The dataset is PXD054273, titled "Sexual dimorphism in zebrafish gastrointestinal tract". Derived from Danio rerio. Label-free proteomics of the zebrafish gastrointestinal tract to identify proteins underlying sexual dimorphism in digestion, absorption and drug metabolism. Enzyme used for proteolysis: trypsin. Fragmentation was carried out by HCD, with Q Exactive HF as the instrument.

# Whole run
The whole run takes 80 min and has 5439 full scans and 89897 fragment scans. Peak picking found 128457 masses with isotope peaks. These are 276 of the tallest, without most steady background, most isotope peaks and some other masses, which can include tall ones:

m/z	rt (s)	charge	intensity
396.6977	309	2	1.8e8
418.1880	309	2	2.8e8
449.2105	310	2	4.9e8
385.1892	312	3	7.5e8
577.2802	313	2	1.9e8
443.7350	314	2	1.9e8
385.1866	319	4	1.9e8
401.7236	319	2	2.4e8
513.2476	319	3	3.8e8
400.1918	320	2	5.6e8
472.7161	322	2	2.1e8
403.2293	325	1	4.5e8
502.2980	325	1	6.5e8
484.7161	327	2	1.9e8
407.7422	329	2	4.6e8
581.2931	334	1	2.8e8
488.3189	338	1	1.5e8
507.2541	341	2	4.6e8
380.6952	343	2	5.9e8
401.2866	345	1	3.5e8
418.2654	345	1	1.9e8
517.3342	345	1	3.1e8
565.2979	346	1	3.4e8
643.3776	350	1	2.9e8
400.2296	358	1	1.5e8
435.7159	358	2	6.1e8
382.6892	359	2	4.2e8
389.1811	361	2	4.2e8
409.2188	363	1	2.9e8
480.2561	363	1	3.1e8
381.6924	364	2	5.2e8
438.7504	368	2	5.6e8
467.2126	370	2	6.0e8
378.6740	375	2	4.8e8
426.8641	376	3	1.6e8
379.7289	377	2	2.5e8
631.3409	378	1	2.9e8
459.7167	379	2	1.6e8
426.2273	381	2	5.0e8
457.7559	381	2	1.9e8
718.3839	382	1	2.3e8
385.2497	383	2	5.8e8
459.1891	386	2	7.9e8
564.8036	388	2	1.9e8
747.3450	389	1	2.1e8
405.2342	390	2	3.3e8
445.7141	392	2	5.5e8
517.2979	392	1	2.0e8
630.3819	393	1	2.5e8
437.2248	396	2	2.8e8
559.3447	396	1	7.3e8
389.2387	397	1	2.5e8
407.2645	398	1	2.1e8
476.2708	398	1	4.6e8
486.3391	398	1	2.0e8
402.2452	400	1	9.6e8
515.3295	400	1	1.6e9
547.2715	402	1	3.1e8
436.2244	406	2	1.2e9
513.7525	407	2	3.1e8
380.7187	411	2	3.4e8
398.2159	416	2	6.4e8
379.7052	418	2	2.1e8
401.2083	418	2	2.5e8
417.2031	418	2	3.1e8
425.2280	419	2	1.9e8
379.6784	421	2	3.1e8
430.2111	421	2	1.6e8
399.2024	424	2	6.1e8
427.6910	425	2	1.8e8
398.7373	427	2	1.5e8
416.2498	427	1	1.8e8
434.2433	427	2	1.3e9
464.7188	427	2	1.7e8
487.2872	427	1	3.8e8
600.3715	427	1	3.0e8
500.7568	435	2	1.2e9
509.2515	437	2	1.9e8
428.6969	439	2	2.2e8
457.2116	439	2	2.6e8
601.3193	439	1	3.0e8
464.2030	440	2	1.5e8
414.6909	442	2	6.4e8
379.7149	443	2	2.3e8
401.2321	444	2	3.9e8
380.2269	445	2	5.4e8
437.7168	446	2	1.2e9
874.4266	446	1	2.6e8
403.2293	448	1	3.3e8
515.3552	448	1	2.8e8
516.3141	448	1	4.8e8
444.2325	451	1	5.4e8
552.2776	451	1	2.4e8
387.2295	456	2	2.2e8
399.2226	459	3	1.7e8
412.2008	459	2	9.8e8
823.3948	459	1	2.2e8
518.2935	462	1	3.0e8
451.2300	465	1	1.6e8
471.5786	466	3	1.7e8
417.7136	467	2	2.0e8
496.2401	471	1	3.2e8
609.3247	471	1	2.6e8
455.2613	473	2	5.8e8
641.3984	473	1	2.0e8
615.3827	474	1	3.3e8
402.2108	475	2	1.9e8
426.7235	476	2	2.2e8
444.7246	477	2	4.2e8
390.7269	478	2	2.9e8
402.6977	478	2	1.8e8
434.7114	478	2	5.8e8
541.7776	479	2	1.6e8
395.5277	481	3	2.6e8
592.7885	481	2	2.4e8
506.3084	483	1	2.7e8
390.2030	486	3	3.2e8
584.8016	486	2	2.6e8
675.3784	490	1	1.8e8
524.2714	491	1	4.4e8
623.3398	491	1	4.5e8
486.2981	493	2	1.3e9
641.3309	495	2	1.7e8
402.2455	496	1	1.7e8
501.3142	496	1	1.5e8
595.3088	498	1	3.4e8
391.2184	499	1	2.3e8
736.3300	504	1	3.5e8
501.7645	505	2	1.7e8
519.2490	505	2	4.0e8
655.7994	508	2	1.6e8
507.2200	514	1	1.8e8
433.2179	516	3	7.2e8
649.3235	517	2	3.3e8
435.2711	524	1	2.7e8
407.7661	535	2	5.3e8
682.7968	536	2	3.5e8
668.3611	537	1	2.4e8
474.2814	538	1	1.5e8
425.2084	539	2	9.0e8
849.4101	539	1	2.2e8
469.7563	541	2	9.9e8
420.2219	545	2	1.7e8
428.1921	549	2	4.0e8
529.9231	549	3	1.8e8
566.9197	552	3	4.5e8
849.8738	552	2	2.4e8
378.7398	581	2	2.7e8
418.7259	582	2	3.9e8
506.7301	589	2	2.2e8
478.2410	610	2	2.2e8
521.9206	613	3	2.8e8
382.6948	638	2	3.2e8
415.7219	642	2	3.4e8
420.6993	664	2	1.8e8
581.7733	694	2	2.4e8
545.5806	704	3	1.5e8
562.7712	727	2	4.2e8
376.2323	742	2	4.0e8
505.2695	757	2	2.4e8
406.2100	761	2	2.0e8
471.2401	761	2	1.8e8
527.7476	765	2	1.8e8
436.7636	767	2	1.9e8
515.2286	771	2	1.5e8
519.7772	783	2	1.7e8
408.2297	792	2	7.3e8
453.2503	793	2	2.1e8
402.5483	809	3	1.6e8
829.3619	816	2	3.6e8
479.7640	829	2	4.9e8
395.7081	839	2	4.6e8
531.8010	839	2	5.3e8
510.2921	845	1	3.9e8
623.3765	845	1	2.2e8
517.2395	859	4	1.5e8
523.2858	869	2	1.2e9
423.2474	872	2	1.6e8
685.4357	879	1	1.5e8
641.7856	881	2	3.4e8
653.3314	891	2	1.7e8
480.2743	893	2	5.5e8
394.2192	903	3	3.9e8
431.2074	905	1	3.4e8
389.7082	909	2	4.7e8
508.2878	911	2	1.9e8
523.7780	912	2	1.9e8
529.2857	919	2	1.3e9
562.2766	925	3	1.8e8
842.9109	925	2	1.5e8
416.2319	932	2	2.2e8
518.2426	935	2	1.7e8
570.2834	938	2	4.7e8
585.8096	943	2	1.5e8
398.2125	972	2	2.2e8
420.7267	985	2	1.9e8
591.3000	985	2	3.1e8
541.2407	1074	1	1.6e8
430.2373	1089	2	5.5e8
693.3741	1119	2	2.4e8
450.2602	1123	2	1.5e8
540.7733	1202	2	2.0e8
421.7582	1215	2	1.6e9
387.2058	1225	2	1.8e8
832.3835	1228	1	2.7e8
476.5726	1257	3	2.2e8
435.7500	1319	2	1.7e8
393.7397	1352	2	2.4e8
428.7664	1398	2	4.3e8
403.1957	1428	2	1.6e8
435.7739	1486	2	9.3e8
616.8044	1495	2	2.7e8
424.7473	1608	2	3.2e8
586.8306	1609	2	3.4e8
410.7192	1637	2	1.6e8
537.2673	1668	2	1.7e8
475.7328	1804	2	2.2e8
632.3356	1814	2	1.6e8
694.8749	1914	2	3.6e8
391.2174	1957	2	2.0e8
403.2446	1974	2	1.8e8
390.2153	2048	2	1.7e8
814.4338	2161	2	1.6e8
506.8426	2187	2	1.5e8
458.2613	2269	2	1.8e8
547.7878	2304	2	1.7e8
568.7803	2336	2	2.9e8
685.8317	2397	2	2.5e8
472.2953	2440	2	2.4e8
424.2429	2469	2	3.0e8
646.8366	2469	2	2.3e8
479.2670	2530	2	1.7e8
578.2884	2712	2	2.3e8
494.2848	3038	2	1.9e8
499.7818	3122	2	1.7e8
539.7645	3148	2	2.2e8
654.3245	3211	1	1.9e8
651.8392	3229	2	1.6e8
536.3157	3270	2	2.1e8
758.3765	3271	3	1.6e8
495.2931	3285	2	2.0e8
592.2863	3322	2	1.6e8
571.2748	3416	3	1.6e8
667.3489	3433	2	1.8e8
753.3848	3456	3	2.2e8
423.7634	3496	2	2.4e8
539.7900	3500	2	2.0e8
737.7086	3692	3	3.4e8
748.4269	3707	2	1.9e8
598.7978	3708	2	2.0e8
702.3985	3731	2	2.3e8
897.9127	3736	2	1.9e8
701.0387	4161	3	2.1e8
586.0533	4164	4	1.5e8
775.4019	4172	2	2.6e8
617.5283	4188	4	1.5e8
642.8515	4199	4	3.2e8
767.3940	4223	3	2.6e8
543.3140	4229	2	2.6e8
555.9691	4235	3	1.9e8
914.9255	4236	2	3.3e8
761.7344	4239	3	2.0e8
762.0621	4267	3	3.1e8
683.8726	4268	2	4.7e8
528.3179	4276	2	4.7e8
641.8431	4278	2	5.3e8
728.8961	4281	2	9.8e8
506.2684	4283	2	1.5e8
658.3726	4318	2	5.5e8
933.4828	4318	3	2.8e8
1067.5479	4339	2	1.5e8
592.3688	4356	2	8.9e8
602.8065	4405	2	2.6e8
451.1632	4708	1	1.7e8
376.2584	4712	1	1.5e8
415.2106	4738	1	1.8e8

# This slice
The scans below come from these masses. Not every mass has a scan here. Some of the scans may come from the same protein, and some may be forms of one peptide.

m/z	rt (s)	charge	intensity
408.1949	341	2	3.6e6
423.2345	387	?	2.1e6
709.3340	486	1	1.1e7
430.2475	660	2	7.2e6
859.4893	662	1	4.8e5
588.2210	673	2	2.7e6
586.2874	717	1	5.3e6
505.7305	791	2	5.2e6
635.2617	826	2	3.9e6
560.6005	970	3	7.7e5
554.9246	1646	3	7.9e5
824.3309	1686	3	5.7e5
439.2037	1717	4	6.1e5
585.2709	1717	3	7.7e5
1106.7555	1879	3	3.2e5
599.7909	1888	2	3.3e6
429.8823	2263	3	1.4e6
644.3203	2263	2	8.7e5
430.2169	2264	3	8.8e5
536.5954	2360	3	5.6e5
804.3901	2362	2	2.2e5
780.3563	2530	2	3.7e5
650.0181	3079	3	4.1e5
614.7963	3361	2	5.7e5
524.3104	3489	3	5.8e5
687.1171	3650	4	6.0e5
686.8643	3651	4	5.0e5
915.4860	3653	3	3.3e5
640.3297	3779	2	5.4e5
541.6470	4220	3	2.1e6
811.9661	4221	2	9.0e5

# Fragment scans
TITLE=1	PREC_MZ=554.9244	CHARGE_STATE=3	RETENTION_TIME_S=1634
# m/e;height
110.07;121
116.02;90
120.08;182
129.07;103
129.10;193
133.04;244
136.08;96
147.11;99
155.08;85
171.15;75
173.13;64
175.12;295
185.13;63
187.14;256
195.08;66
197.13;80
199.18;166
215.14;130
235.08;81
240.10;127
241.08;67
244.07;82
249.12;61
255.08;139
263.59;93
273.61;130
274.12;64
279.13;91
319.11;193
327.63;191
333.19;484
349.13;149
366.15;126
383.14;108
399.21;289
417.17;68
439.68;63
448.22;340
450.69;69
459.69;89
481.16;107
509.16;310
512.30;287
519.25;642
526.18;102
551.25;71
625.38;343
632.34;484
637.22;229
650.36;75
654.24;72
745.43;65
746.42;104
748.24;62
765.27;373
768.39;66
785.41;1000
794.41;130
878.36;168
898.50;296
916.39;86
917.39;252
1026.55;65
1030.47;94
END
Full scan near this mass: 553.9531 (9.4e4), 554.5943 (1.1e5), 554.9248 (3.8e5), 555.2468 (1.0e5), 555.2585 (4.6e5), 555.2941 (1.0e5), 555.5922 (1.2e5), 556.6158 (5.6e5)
First choice: no confident match

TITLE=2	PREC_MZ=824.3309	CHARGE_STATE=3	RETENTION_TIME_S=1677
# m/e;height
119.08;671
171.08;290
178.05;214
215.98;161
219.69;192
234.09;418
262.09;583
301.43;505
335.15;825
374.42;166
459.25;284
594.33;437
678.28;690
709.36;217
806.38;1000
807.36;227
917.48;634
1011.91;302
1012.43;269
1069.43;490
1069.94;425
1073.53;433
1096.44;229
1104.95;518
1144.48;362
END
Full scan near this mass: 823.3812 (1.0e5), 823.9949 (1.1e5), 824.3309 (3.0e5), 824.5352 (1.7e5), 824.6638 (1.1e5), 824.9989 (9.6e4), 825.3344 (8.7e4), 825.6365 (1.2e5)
First choice: TC(cam)AN(deam)GAC(cam)YNNAQHC(cam)NGILDC(cam)R picked at isotope +1
Chance of being right: 0.60
Lower-ranked matches: something else (0.40)
From: Low-density lipoprotein receptor-related protein 2 (lrp2b, A0A8M9Q8X3), if the peptide is right
Annotation:
a_2	234.09
b_2	262.09
y_2	335.15
y_17^2+	1011.91
y_18^2+	1069.43
y_19-NH3^2+	1096.44
y_19^2+	1104.95
y_9	1144.48

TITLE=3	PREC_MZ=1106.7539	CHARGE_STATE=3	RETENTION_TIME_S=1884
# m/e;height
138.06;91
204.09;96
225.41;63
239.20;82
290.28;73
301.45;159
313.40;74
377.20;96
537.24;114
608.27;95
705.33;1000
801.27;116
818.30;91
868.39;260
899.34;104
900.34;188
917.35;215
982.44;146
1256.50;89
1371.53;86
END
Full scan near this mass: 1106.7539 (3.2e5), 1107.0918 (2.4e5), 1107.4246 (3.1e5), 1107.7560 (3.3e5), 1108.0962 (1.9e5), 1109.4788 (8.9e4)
First choice: QYNC(cam)DHVPDC(cam)VDNSDENNC(cam)NYPAC(cam)TEK
Chance of being right: 0.90
From: Low-density lipoprotein receptor-related protein 2 (lrp2b, A0A8M9Q8X3)
Annotation:
y_3	377.20
y_4	537.24
y_5	608.27
y_6	705.33
b_6-NH3	801.27
b_6	818.30
y_7	868.39
b_7-H2O	899.34
b_7-NH3	900.34
b_7	917.35
y_8	982.44
y_10	1256.50
b_11-NH3	1371.53

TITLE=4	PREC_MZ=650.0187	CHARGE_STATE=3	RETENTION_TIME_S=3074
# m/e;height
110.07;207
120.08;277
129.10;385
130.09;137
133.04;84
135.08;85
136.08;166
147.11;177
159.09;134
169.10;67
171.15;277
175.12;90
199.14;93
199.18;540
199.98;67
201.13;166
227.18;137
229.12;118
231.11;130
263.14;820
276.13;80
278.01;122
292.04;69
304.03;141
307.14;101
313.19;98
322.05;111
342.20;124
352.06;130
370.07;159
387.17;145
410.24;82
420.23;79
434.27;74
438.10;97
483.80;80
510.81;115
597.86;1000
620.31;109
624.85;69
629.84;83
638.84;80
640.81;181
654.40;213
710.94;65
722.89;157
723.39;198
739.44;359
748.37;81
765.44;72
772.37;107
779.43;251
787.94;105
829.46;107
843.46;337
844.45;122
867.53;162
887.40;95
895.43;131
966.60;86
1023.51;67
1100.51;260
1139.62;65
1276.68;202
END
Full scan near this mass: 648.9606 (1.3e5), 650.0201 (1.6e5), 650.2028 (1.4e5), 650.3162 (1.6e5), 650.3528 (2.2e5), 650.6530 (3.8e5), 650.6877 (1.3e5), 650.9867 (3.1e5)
First choice: STNRPGQIVVSHPALQPF
Chance of being right: 0.60
Lower-ranked matches: something else (0.40)
From: Low-density lipoprotein receptor-related protein 2 (lrp2b, A0A8M9Q8X3), if the peptide is right
Annotation:
imm. H	110.07
imm. F	120.08
y_2	263.14
int ALQ	313.19
int PALQ	410.24
b_12-H2O^2+	629.84
b_12^2+	638.84
b_14^2+	722.89
b_14^2+ 13C	723.39
b_15^2+	779.43
b_16^2+	843.46
b_11	1139.62
b_12	1276.68

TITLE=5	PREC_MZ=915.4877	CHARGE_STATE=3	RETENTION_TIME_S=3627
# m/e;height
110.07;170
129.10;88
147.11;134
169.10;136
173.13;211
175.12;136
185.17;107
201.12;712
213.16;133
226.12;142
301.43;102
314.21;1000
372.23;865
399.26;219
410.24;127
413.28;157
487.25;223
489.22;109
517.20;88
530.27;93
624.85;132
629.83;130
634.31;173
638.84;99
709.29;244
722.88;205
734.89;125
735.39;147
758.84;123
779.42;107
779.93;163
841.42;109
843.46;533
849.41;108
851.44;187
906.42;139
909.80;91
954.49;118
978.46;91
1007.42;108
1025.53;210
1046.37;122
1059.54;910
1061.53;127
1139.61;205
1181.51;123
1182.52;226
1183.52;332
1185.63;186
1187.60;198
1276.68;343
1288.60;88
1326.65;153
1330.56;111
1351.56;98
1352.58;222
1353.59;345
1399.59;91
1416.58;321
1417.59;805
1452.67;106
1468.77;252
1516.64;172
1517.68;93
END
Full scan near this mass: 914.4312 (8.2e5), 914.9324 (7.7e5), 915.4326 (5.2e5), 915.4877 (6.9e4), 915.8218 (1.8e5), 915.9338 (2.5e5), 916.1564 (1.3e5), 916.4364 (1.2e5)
First choice: STNRPGQIVVSHPALQPFVINPC(cam)GR
Chance of being right: 0.90
From: Low-density lipoprotein receptor-related protein 2 (lrp2b, A0A8M9Q8X3)
Annotation:
imm. H	110.07
y_1	175.12
int IVVS	399.26
y_4	489.22
y_9^2+	530.27
b_12-H2O^2+	629.83
b_12^2+	638.84
b_14^2+	722.88
y_13^2+	734.89
y_13^2+ 13C	735.39
b_15^2+	779.42
b_15^2+ 13C	779.93
b_16^2+	843.46
p-NH3^3+	909.80
y_9	1059.54
b_11	1139.61
y_10	1187.60
b_12	1276.68
y_13	1468.77
Probably co-isolated: SLLVSM(ox)GM(ox)EDVFDPQK (2+, m/z 914.43): y_1 147.11, b_2 201.12, b_3 314.21, y_3 372.23, b_4 413.28, y_4 487.25, y_5 634.31, y_10 1181.51

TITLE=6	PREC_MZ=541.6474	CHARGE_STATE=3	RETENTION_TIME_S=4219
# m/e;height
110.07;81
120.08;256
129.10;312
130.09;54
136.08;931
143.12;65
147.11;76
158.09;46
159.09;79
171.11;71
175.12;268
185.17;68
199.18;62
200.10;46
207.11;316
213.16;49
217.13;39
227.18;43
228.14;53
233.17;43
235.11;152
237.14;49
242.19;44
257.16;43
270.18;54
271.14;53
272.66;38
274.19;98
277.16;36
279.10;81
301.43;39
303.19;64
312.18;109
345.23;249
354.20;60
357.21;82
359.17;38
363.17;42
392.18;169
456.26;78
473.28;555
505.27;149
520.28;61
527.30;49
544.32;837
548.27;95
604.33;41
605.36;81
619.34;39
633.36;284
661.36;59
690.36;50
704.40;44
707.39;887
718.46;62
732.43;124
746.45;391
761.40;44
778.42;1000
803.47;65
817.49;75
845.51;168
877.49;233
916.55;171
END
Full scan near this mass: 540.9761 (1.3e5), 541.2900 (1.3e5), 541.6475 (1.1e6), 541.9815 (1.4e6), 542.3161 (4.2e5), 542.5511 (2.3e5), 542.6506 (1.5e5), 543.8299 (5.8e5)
First choice: IKDYLLVAYAQAVR
Chance of being right: 0.99
From: Low-density lipoprotein receptor-related protein 2 (lrp2b, A0A8M9Q8X3)
Annotation:
imm. Y	136.08
int VA-CO	143.12
y_1-NH3	158.09
int VA	171.11
y_1	175.12
int LV-CO	185.17
int LL-CO	199.18
int AQ	200.10
int AY-CO	207.11
int LV	213.16
int LL	227.18
int AY	235.11
y_4^2+	237.14
b_2	242.19
y_2-NH3	257.16
int AQA	271.14
y_5^2+	272.66
y_2	274.19
int YL	277.16
int DY	279.10
y_3	345.23
y_6^2+	354.20
b_3	357.21
int YAQ	363.17
int DYL	392.18
y_4-NH3	456.26
y_4	473.28
int DYLL	505.27
b_4	520.28
y_5	544.32
b_5	633.36
y_6-NH3	690.36
y_6	707.39
b_6	746.45
y_7-NH3	761.40
y_7	778.42
b_7	845.51
y_8	877.49
b_8	916.55

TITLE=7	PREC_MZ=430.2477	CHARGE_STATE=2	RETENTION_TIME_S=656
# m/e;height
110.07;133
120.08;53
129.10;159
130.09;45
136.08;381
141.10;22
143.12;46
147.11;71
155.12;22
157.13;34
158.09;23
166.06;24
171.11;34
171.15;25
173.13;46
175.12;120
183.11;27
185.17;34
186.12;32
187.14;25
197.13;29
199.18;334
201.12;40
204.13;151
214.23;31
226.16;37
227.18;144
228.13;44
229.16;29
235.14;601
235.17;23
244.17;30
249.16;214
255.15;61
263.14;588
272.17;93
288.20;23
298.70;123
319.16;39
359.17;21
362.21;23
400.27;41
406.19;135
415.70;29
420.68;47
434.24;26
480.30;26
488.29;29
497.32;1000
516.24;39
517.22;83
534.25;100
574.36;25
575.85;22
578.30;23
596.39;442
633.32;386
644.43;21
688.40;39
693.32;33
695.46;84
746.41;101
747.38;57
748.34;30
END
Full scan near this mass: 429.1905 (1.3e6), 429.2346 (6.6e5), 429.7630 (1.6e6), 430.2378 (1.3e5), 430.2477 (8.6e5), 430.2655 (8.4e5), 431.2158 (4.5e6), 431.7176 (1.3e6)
First choice: LLVQSDGK
Chance of being right: 0.99
From: Low-density lipoprotein receptor-related protein 2 (lrp2b, A0A8M9Q8X3)
Annotation:
y_1-H2O	129.10
y_1-NH3	130.09
y_1	147.11
y_2-H2O	186.12
a_2	199.18
y_2	204.13
b_2	227.18
y_3	319.16
y_4	406.19
y_5-H2O	516.24
y_5-NH3	517.22
y_5	534.25
y_6	633.32
y_7	746.41
Probably co-isolated: YVVPKPR (2+, m/z 429.76): y_1 175.12, b_2 263.14, y_2 272.17, b_3 362.21, y_3 400.27, y_4 497.32, y_5 596.39, y_6 695.46

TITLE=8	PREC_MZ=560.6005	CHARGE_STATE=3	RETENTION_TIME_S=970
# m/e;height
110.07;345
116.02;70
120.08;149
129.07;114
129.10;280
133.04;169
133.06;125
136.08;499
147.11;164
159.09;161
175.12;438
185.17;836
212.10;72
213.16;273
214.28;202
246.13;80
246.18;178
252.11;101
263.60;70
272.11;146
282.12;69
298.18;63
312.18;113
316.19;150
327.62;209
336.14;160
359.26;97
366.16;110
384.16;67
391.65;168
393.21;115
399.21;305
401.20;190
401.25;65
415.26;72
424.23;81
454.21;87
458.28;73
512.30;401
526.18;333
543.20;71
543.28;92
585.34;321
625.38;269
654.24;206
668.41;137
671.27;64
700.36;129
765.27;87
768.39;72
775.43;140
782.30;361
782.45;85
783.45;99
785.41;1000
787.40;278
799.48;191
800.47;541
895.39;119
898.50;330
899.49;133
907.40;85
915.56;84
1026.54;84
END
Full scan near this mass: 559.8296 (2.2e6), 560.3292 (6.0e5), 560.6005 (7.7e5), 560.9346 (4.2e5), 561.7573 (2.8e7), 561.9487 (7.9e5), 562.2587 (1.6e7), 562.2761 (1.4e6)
First choice: HNGGC(cam)QQIC(cam)LLSHR
Chance of being right: 0.99
From: Low-density lipoprotein receptor-related protein 2 (lrp2b, A0A8M9Q8X3)
Annotation:
imm. H	110.07
imm. C(cam)	133.04
y_1	175.12
b_2	252.11
b_5^2+	263.60
y_2	312.18
b_6^2+	327.62
b_4	366.16
b_7^2+	391.65
y_6^2+	393.21
y_3	399.21
y_4	512.30
b_5	526.18
y_5	625.38
b_6	654.24
b_7-NH3	765.27
y_6-NH3	768.39
b_7	782.30
y_6	785.41
b_8	895.39
y_7	898.50

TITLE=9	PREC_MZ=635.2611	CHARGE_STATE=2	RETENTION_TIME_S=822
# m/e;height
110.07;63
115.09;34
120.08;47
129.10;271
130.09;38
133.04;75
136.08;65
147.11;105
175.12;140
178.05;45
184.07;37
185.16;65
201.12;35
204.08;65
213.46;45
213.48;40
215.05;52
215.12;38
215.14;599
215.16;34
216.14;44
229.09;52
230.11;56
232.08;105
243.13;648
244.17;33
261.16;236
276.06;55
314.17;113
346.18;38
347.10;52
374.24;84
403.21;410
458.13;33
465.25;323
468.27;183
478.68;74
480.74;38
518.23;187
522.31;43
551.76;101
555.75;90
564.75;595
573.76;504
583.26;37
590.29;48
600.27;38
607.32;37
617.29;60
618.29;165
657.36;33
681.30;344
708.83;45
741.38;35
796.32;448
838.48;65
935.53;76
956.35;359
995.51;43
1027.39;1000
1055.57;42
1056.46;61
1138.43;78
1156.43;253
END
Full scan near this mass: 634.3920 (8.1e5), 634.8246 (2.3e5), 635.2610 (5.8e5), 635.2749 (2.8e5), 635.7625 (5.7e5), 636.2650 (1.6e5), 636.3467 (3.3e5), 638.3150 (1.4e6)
First choice: IEAC(cam)DYDGGNR
Chance of being right: 0.99
From: Low-density lipoprotein receptor-related protein 2 (lrp2b, A0A8M9Q8X3)
Annotation:
imm. C(cam)	133.04
imm. Y	136.08
y_1	175.12
int AC(cam)-CO	204.08
a_2	215.14
int GGN	229.09
int AC(cam)	232.08
b_2	243.13
int C(cam)D	276.06
b_3	314.17
y_3	346.18
int AC(cam)D	347.10
y_4	403.21
y_8^2+	478.68
y_5	518.23
y_6	681.30
y_7	796.32
y_8	956.35
y_9	1027.39
y_10-H2O	1138.43
y_10	1156.43

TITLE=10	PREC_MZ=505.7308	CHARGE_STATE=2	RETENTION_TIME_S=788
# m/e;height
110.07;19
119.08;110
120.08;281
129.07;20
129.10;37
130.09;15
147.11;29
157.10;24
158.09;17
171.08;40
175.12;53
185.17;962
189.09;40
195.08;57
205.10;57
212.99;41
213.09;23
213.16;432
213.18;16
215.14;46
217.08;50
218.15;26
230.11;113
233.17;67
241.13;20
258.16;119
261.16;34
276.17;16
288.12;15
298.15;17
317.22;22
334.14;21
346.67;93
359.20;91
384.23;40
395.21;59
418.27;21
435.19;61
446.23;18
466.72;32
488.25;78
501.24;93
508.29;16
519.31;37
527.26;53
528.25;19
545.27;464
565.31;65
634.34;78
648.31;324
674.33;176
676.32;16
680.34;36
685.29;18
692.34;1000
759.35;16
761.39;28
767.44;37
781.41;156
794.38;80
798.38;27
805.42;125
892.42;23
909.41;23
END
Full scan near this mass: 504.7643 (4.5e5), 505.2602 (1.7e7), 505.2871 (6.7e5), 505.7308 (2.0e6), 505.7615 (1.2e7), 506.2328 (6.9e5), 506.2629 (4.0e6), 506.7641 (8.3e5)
First choice: TDNDGLGYR
Chance of being right: 0.90
From: Low-density lipoprotein receptor-related protein 2 (lrp2b, A0A8M9Q8X3)
Annotation:
y_1-NH3	158.09
y_1	175.12
a_2	189.09
b_2	217.08
y_3	395.21
y_4	508.29
y_5	565.31
y_6	680.34
y_7	794.38
y_8	909.41

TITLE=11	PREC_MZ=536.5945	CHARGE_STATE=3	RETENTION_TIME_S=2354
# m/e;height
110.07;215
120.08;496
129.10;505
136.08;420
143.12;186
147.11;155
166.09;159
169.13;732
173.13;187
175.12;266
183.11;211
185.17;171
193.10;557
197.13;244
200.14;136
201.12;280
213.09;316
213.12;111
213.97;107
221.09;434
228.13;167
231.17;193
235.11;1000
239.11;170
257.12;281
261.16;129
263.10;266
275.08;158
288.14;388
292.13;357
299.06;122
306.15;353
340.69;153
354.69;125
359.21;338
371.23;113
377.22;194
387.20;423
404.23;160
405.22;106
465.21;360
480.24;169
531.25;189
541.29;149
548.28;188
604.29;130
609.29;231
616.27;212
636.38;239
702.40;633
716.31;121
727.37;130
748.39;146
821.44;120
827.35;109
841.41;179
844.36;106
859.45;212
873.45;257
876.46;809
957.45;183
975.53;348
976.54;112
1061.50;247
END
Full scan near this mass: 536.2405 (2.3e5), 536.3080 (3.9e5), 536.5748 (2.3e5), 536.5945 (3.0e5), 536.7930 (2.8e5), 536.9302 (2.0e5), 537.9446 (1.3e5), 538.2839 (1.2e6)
First choice: GYAVGVGYNWHTQR
Chance of being right: 0.99
From: Low-density lipoprotein receptor-related protein 2 (lrp2b, A0A8M9Q8X3)
Annotation:
imm. H	110.07
imm. Y	136.08
y_1	175.12
a_2	193.10
b_2	221.09
int AVG	228.13
b_3	292.13
y_3-NH3	387.20
y_3	404.23
y_8^2+	531.25
y_4	541.29
y_10^2+	609.29
y_5	727.37
y_6	841.41
y_8	1061.50

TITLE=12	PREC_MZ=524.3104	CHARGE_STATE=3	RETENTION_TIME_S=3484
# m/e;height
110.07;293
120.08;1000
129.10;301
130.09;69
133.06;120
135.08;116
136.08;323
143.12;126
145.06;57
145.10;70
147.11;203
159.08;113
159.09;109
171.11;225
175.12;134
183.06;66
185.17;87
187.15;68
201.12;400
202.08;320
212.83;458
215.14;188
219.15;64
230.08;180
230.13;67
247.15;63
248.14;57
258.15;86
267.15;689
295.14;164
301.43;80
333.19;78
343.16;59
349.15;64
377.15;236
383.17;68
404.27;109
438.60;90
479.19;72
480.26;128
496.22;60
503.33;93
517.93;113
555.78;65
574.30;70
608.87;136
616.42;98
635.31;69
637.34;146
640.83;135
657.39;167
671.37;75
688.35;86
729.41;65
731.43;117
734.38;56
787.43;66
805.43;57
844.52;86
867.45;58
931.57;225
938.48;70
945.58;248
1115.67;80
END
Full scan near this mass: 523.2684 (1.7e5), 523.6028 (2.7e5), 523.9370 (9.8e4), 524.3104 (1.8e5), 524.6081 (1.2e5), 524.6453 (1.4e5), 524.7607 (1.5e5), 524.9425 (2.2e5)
First choice: LGSPTGITLDLVTKR
Chance of being right: 0.99
From: Low-density lipoprotein receptor-related protein 2 (lrp2b, A0A8M9Q8X3)
Annotation:
a_2	143.12
b_2	171.11
y_1	175.12
b_3	258.15
y_3	404.27
y_12^3+	438.60
y_4	503.33
y_11^2+	608.87
y_5	616.42
y_12^2+	657.39
y_14^2+	729.41
y_6	731.43
y_7	844.52
y_8	945.58
y_10	1115.67

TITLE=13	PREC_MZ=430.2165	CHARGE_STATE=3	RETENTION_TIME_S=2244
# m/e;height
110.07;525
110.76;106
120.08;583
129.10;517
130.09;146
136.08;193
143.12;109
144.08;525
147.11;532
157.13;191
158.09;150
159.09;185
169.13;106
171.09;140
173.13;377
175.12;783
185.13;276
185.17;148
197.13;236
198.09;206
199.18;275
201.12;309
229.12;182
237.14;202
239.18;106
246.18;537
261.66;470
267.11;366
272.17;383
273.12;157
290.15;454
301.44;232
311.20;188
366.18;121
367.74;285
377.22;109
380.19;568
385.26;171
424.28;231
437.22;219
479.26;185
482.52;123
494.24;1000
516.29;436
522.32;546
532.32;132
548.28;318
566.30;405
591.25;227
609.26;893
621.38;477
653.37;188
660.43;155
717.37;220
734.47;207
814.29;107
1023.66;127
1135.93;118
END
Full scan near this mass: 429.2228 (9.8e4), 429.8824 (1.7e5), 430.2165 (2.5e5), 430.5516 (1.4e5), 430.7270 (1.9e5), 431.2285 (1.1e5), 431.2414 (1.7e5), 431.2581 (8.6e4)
First choice: IEHVSIDGFDR picked at isotope +1
Chance of being right: 0.99
From: Low-density lipoprotein receptor-related protein 2 (lrp2b, A0A8M9Q8X3)
Annotation:
imm. H	110.07
imm. F	120.08
y_1-NH3	158.09
y_1	175.12
y_2-NH3	273.12
y_2	290.15
int EHV	366.18
b_3	380.19
y_3	437.22
b_4	479.26
y_4	494.24
b_5-H2O	548.28
b_5	566.30
y_5-H2O	591.25
y_5	609.26

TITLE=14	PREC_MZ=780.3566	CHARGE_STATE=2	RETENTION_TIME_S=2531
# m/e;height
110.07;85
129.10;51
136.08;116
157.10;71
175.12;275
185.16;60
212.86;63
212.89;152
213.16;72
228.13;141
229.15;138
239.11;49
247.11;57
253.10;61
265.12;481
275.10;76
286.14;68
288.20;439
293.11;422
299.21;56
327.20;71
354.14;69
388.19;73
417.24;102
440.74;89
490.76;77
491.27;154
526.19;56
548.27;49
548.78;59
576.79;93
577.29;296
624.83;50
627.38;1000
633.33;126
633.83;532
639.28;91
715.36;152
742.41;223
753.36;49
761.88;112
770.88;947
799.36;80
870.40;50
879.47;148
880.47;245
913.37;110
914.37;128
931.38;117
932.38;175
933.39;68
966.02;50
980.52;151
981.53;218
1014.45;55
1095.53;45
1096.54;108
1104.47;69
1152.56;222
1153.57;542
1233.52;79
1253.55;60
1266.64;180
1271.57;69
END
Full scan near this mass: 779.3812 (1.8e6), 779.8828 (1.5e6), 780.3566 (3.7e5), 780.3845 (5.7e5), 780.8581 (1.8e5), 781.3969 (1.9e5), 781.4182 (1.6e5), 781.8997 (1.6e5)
First choice: VGAVESM(ox)AYDWTSK
Chance of being right: 0.90
From: Low-density lipoprotein receptor-related protein 2 (lrp2b, A0A8M9Q8X3)
Annotation:
a_2	129.10
imm. Y	136.08
b_2	157.10
b_3	228.13
a_4	299.21
b_4	327.20
y_6	799.36
y_7	870.40
y_9	1104.47
y_10	1233.52
Probably co-isolated: EYLGDTHDPIEIR (2+, m/z 779.38): y_1 175.12, y_2 288.20, b_2 293.11, y_3 417.24, y_5 627.38, y_6 742.41, y_7 879.47, b_8 931.38, y_8 980.52, y_10 1152.56

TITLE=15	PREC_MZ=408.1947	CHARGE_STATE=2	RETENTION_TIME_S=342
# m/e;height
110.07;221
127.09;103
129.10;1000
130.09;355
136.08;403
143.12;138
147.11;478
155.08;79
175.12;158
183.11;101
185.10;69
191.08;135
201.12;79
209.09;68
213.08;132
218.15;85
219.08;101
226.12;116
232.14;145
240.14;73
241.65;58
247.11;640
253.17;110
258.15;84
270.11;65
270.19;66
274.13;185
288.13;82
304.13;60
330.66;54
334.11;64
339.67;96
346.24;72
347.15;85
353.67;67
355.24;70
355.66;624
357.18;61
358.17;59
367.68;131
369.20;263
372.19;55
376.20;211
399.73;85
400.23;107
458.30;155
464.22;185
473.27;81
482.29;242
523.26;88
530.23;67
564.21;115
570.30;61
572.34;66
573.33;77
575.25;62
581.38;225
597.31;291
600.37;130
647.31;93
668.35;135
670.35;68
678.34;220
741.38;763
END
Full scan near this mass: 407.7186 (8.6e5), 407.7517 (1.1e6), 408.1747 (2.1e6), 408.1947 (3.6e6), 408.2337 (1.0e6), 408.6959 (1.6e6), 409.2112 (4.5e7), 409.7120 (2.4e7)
First choice: M(ox)ADIHGR
Chance of being right: 0.99
From: Low-density lipoprotein receptor-related protein 2 (lrp2b, A0A8M9Q8X3)
Annotation:
imm. H	110.07
b_2-CH4SO	155.08
y_1	175.12
a_2	191.08
b_2	219.08
y_2	232.14
y_4^2+	241.65
b_3-CH4SO	270.11
b_3	334.11
y_3	369.20
p-CH4SO^2+	376.20
y_4	482.29
y_5	597.31
y_6	668.35

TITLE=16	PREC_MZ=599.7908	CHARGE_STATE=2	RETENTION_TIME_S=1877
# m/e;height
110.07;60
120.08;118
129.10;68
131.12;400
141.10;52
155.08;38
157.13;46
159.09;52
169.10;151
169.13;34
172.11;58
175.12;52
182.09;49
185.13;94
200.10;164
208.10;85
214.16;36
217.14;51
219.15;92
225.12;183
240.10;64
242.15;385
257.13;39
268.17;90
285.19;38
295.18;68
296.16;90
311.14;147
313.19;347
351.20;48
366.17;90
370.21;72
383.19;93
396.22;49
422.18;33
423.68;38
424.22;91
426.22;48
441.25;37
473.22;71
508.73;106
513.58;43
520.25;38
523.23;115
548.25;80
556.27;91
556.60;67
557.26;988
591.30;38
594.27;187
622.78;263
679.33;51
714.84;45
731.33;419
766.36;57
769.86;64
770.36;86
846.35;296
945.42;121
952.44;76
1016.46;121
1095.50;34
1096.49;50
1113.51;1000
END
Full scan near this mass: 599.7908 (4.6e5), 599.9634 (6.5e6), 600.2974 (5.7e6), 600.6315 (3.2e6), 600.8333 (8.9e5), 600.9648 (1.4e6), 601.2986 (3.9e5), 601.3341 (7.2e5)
First choice: VFWTDTSSQK
Chance of being right: 0.60
Lower-ranked matches: something else (0.40)
From: Low-density lipoprotein receptor-related protein 2 (lrp2b, A0A8M9Q8X3), if the peptide is right
Annotation:
imm. F	120.08
y_1-H2O	129.10
imm. W	159.09
a_2	219.15
y_7	766.36
y_8	952.44
Probably co-isolated: LQQALMPAVDHATC(cam)SR (3+, m/z 599.96): y_1 175.12, b_2 242.15, b_3 370.21, y_3 422.18, b_4 441.25, y_4 523.23, y_5 594.27, y_6 731.33, y_7 846.35, y_8 945.42, y_9 1016.46, y_10 1113.51

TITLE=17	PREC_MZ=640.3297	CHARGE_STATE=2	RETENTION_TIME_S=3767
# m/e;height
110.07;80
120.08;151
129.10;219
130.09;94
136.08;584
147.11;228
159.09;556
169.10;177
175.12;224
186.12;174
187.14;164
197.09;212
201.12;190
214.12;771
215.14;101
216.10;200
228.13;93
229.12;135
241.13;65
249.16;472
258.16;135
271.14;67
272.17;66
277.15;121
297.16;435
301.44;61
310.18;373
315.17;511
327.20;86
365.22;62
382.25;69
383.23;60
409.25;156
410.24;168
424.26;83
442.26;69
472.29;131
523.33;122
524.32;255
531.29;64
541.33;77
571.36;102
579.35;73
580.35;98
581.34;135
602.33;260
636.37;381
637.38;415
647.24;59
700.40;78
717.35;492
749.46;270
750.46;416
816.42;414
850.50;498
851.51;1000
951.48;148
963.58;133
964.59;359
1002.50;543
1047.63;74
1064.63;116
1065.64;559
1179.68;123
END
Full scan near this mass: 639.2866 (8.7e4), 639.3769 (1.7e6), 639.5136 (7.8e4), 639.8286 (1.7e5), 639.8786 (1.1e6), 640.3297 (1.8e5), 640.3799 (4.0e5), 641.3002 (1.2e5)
First choice: LYWVDAQLDR picked at isotope +1
Chance of being right: 0.99
From: Low-density lipoprotein receptor-related protein 2 (lrp2b, A0A8M9Q8X3)
Annotation:
imm. Y	136.08
imm. W	159.09
y_1	175.12
a_2	249.16
b_2	277.15
y_4	531.29
y_5	602.33
y_6	717.35
y_7	816.42
y_8	1002.50

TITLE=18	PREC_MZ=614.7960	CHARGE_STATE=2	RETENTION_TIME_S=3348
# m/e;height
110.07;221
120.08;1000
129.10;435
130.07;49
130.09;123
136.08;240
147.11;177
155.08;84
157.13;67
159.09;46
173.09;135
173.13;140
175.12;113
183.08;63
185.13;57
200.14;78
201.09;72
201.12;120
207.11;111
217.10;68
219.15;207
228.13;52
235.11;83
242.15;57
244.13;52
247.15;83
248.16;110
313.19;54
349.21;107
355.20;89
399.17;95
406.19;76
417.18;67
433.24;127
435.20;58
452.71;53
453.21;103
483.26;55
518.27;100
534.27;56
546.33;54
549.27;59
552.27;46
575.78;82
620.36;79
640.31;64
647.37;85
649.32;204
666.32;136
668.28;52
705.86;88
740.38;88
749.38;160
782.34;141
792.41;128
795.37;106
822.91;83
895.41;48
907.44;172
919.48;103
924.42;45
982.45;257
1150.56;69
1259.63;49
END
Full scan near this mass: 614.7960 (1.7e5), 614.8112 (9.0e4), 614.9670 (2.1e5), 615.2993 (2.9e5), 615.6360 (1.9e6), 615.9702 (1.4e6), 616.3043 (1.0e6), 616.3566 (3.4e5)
First choice: VFSINFDGSDK
Chance of being right: 0.99
From: Low-density lipoprotein receptor-related protein 2 (lrp2b, A0A8M9Q8X3)
Annotation:
imm. F	120.08
y_1-H2O	129.10
y_1-NH3	130.09
y_1	147.11
a_2	219.15
y_2-H2O	244.13
b_2	247.15
y_4	406.19
y_6	668.28
y_7	782.34
y_8	895.41
y_9	982.45
Probably co-isolated: HDLSVNEEGSQTISAQK (3+, m/z 614.97): y_4 433.24, b_4 453.21, y_5 546.33, y_6 647.37, b_6 666.32, b_7 795.37, y_9 919.48

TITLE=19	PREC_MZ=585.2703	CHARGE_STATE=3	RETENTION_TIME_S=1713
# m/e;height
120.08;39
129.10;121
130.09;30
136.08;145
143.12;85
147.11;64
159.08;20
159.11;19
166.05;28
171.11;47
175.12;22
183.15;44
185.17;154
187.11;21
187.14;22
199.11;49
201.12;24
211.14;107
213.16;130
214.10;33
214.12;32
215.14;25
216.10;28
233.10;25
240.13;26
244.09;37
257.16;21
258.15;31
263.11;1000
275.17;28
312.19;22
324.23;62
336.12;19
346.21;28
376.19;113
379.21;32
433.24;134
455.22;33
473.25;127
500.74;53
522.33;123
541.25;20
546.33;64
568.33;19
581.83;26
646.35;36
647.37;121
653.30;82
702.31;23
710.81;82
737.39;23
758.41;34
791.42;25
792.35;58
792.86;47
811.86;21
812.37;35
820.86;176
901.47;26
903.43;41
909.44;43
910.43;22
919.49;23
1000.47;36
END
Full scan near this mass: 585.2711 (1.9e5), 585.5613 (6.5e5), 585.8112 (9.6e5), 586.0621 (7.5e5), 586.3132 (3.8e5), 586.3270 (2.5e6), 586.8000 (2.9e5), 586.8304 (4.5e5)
First choice: LGYDLQDDRHSC(cam)FK
Chance of being right: 0.90
From: Low-density lipoprotein receptor-related protein 2 (lrp2b, A0A8M9Q8X3)
Annotation:
imm. F	120.08
y_1-H2O	129.10
y_1-NH3	130.09
imm. Y	136.08
a_2	143.12
y_1	147.11
b_2	171.11
int GYD	336.12
y_4	541.25
y_10^2+	653.30
y_11-NH3^2+	702.31
y_12^2+	792.35
y_13-H2O^2+	811.86
y_13^2+	820.86
Probably co-isolated: VLVGKHDLSVNEEGSQTISAQK (4+, m/z 585.56): b_2 213.16, y_2 275.17, y_3 346.21, y_4 433.24, y_5 546.33, y_6 647.37, y_9 919.49

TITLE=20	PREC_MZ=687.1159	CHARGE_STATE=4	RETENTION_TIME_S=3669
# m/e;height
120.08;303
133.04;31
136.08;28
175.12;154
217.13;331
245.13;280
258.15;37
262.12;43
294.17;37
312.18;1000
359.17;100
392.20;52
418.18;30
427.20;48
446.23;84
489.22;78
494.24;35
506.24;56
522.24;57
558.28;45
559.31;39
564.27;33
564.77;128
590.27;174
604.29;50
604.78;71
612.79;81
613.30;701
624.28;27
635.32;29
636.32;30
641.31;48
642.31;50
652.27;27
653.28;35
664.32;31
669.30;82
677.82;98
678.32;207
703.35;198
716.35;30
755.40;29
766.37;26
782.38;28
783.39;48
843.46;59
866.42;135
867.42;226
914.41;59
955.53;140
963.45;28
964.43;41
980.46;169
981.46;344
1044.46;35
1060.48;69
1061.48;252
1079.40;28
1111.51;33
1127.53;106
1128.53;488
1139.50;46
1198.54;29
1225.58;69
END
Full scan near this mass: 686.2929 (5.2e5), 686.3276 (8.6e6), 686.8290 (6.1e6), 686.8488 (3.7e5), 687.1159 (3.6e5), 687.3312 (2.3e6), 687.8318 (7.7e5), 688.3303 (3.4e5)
First choice: none found

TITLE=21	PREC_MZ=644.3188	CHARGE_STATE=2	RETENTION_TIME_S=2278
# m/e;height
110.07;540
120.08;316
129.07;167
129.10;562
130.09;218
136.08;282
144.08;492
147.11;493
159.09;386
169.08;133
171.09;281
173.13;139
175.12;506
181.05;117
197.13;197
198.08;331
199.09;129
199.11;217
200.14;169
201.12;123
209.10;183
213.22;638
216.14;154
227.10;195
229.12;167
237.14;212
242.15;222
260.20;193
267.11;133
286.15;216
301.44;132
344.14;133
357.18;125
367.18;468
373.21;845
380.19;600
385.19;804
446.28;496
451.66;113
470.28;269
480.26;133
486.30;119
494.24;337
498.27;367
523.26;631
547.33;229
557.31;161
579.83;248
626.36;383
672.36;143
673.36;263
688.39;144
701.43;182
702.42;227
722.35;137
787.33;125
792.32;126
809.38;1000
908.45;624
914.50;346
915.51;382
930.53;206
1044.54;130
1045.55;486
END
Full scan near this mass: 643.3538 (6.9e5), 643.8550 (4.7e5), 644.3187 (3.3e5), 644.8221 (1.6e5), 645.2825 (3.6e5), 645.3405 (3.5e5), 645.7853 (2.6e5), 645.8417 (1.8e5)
First choice: IEHVSIDGFDR
Chance of being right: 0.99
From: Low-density lipoprotein receptor-related protein 2 (lrp2b, A0A8M9Q8X3)
Annotation:
imm. H	110.07
imm. F	120.08
y_1	175.12
b_3	380.19
y_4	494.24
y_9^2+	523.26
y_6	722.35
y_7	809.38
y_8	908.45

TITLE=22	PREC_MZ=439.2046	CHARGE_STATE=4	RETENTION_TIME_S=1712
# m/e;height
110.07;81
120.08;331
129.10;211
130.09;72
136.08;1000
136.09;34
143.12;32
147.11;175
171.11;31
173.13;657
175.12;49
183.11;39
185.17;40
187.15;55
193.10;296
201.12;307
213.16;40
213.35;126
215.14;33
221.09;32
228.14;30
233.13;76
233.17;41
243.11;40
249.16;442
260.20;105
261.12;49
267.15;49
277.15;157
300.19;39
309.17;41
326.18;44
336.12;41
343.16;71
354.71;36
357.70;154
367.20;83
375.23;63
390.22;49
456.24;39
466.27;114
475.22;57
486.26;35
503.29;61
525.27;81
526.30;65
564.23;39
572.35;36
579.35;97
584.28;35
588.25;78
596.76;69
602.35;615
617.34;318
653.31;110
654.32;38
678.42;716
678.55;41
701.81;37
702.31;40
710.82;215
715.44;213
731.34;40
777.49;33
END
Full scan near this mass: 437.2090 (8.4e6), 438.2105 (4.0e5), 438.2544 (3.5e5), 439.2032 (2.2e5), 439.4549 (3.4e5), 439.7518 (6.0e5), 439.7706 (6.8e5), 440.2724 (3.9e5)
Same neutral mass as scan 19, at another charge and at about the same time. Recurring here: that scan's b_2, y_1 and y_10^2+.
First choice: LGYDLQDDRHSC(cam)FK
Chance of being right: 0.90
From: Low-density lipoprotein receptor-related protein 2 (lrp2b, A0A8M9Q8X3)
Annotation:
imm. H	110.07
imm. F	120.08
y_1-H2O	129.10
y_1-NH3	130.09
imm. Y	136.08
a_2	143.12
y_1	147.11
b_2	171.11
y_2-NH3	277.15
int GYD	336.12
y_7^2+	475.22
y_9-NH3^2+	588.25
y_9^2+	596.76
y_10^2+	653.31
y_11-H2O^2+	701.81
y_11-NH3^2+	702.31
y_11^2+	710.82
Probably co-isolated: TVVLVGYK (2+, m/z 439.77): b_2 201.12, b_3 300.19, y_3 367.20, y_4 466.27, y_5 579.35, y_6 678.42

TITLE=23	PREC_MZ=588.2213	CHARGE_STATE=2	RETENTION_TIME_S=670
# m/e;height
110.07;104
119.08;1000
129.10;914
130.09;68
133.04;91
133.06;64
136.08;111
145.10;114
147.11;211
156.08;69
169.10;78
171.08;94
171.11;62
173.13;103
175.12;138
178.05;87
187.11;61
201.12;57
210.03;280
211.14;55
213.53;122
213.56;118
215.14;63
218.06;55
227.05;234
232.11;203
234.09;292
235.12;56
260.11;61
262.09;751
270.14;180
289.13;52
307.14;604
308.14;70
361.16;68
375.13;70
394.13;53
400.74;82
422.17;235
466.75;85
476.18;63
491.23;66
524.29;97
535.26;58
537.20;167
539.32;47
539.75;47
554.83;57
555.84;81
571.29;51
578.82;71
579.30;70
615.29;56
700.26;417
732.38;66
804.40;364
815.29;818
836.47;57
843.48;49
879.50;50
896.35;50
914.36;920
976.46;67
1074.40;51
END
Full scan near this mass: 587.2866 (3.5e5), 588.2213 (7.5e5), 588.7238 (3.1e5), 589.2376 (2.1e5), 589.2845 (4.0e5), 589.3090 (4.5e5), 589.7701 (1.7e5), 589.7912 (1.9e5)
First choice: TC(cam)VDYDDC(cam)K
Chance of being right: 0.99
From: Low-density lipoprotein receptor-related protein 2 (lrp2b, A0A8M9Q8X3)
Annotation:
y_1-H2O	129.10
y_1-NH3	130.09
imm. C(cam)	133.04
imm. Y	136.08
y_1	147.11
int C(cam)V-CO	232.11
a_2	234.09
int C(cam)V	260.11
b_2	262.09
y_2-H2O	289.13
y_2	307.14
b_3	361.16
int DYD	394.13
y_3	422.17
b_4	476.18
y_4	537.20
y_5	700.26
y_6	815.29
y_7-H2O	896.35
y_7	914.36
y_8	1074.40

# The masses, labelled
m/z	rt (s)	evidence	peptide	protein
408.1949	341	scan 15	M(ox)ADIHGR	lrp2b
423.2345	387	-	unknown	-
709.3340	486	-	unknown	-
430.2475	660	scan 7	LLVQSDGK	lrp2b
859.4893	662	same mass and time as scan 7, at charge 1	LLVQSDGK	lrp2b
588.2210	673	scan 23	TC(cam)VDYDDC(cam)K	lrp2b
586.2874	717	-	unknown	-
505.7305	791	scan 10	TDNDGLGYR	lrp2b
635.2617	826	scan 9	IEAC(cam)DYDGGNR	lrp2b
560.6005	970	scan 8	HNGGC(cam)QQIC(cam)LLSHR	lrp2b
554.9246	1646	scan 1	unknown	-
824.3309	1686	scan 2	TC(cam)AN(deam)GAC(cam)YNNAQHC(cam)NGILDC(cam)R picked at isotope +1 (uncertain)	lrp2b, if the peptide is right
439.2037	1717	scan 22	LGYDLQDDRHSC(cam)FK	lrp2b
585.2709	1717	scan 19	LGYDLQDDRHSC(cam)FK	lrp2b
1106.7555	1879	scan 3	QYNC(cam)DHVPDC(cam)VDNSDENNC(cam)NYPAC(cam)TEK	lrp2b
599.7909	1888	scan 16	VFWTDTSSQK (uncertain)	lrp2b, if the peptide is right
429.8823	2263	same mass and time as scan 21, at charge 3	IEHVSIDGFDR	lrp2b
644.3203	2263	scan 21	IEHVSIDGFDR	lrp2b
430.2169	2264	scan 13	IEHVSIDGFDR picked at isotope +1	lrp2b
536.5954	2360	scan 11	GYAVGVGYNWHTQR	lrp2b
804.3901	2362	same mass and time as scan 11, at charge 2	GYAVGVGYNWHTQR	lrp2b
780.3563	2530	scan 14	VGAVESM(ox)AYDWTSK	lrp2b
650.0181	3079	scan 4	STNRPGQIVVSHPALQPF (uncertain)	lrp2b, if the peptide is right
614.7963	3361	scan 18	VFSINFDGSDK	lrp2b
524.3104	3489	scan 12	LGSPTGITLDLVTKR	lrp2b
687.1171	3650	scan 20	unknown	-
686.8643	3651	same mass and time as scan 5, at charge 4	STNRPGQIVVSHPALQPFVINPC(cam)GR	lrp2b
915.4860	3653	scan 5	STNRPGQIVVSHPALQPFVINPC(cam)GR	lrp2b
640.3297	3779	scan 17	LYWVDAQLDR picked at isotope +1	lrp2b
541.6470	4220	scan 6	IKDYLLVAYAQAVR	lrp2b
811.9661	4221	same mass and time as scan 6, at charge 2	IKDYLLVAYAQAVR	lrp2b

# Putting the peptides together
- Scans 3, 5, 6, 7, 8, 9, 10, 11, 12, 13, 14, 15, 17, 18, 19, 21, 22 and 23: 16 peptides of Low-density lipoprotein receptor-related protein 2 (lrp2b, A0A8M9Q8X3). These scans cover residues 121-147, 338-346, 399-405, 409-430, 441-451, 484-494, 549-563, 634-681, 686-713, 778-791 and 879-899 of its 4602 residues. Scans 2, 4 and 16 may belong here too.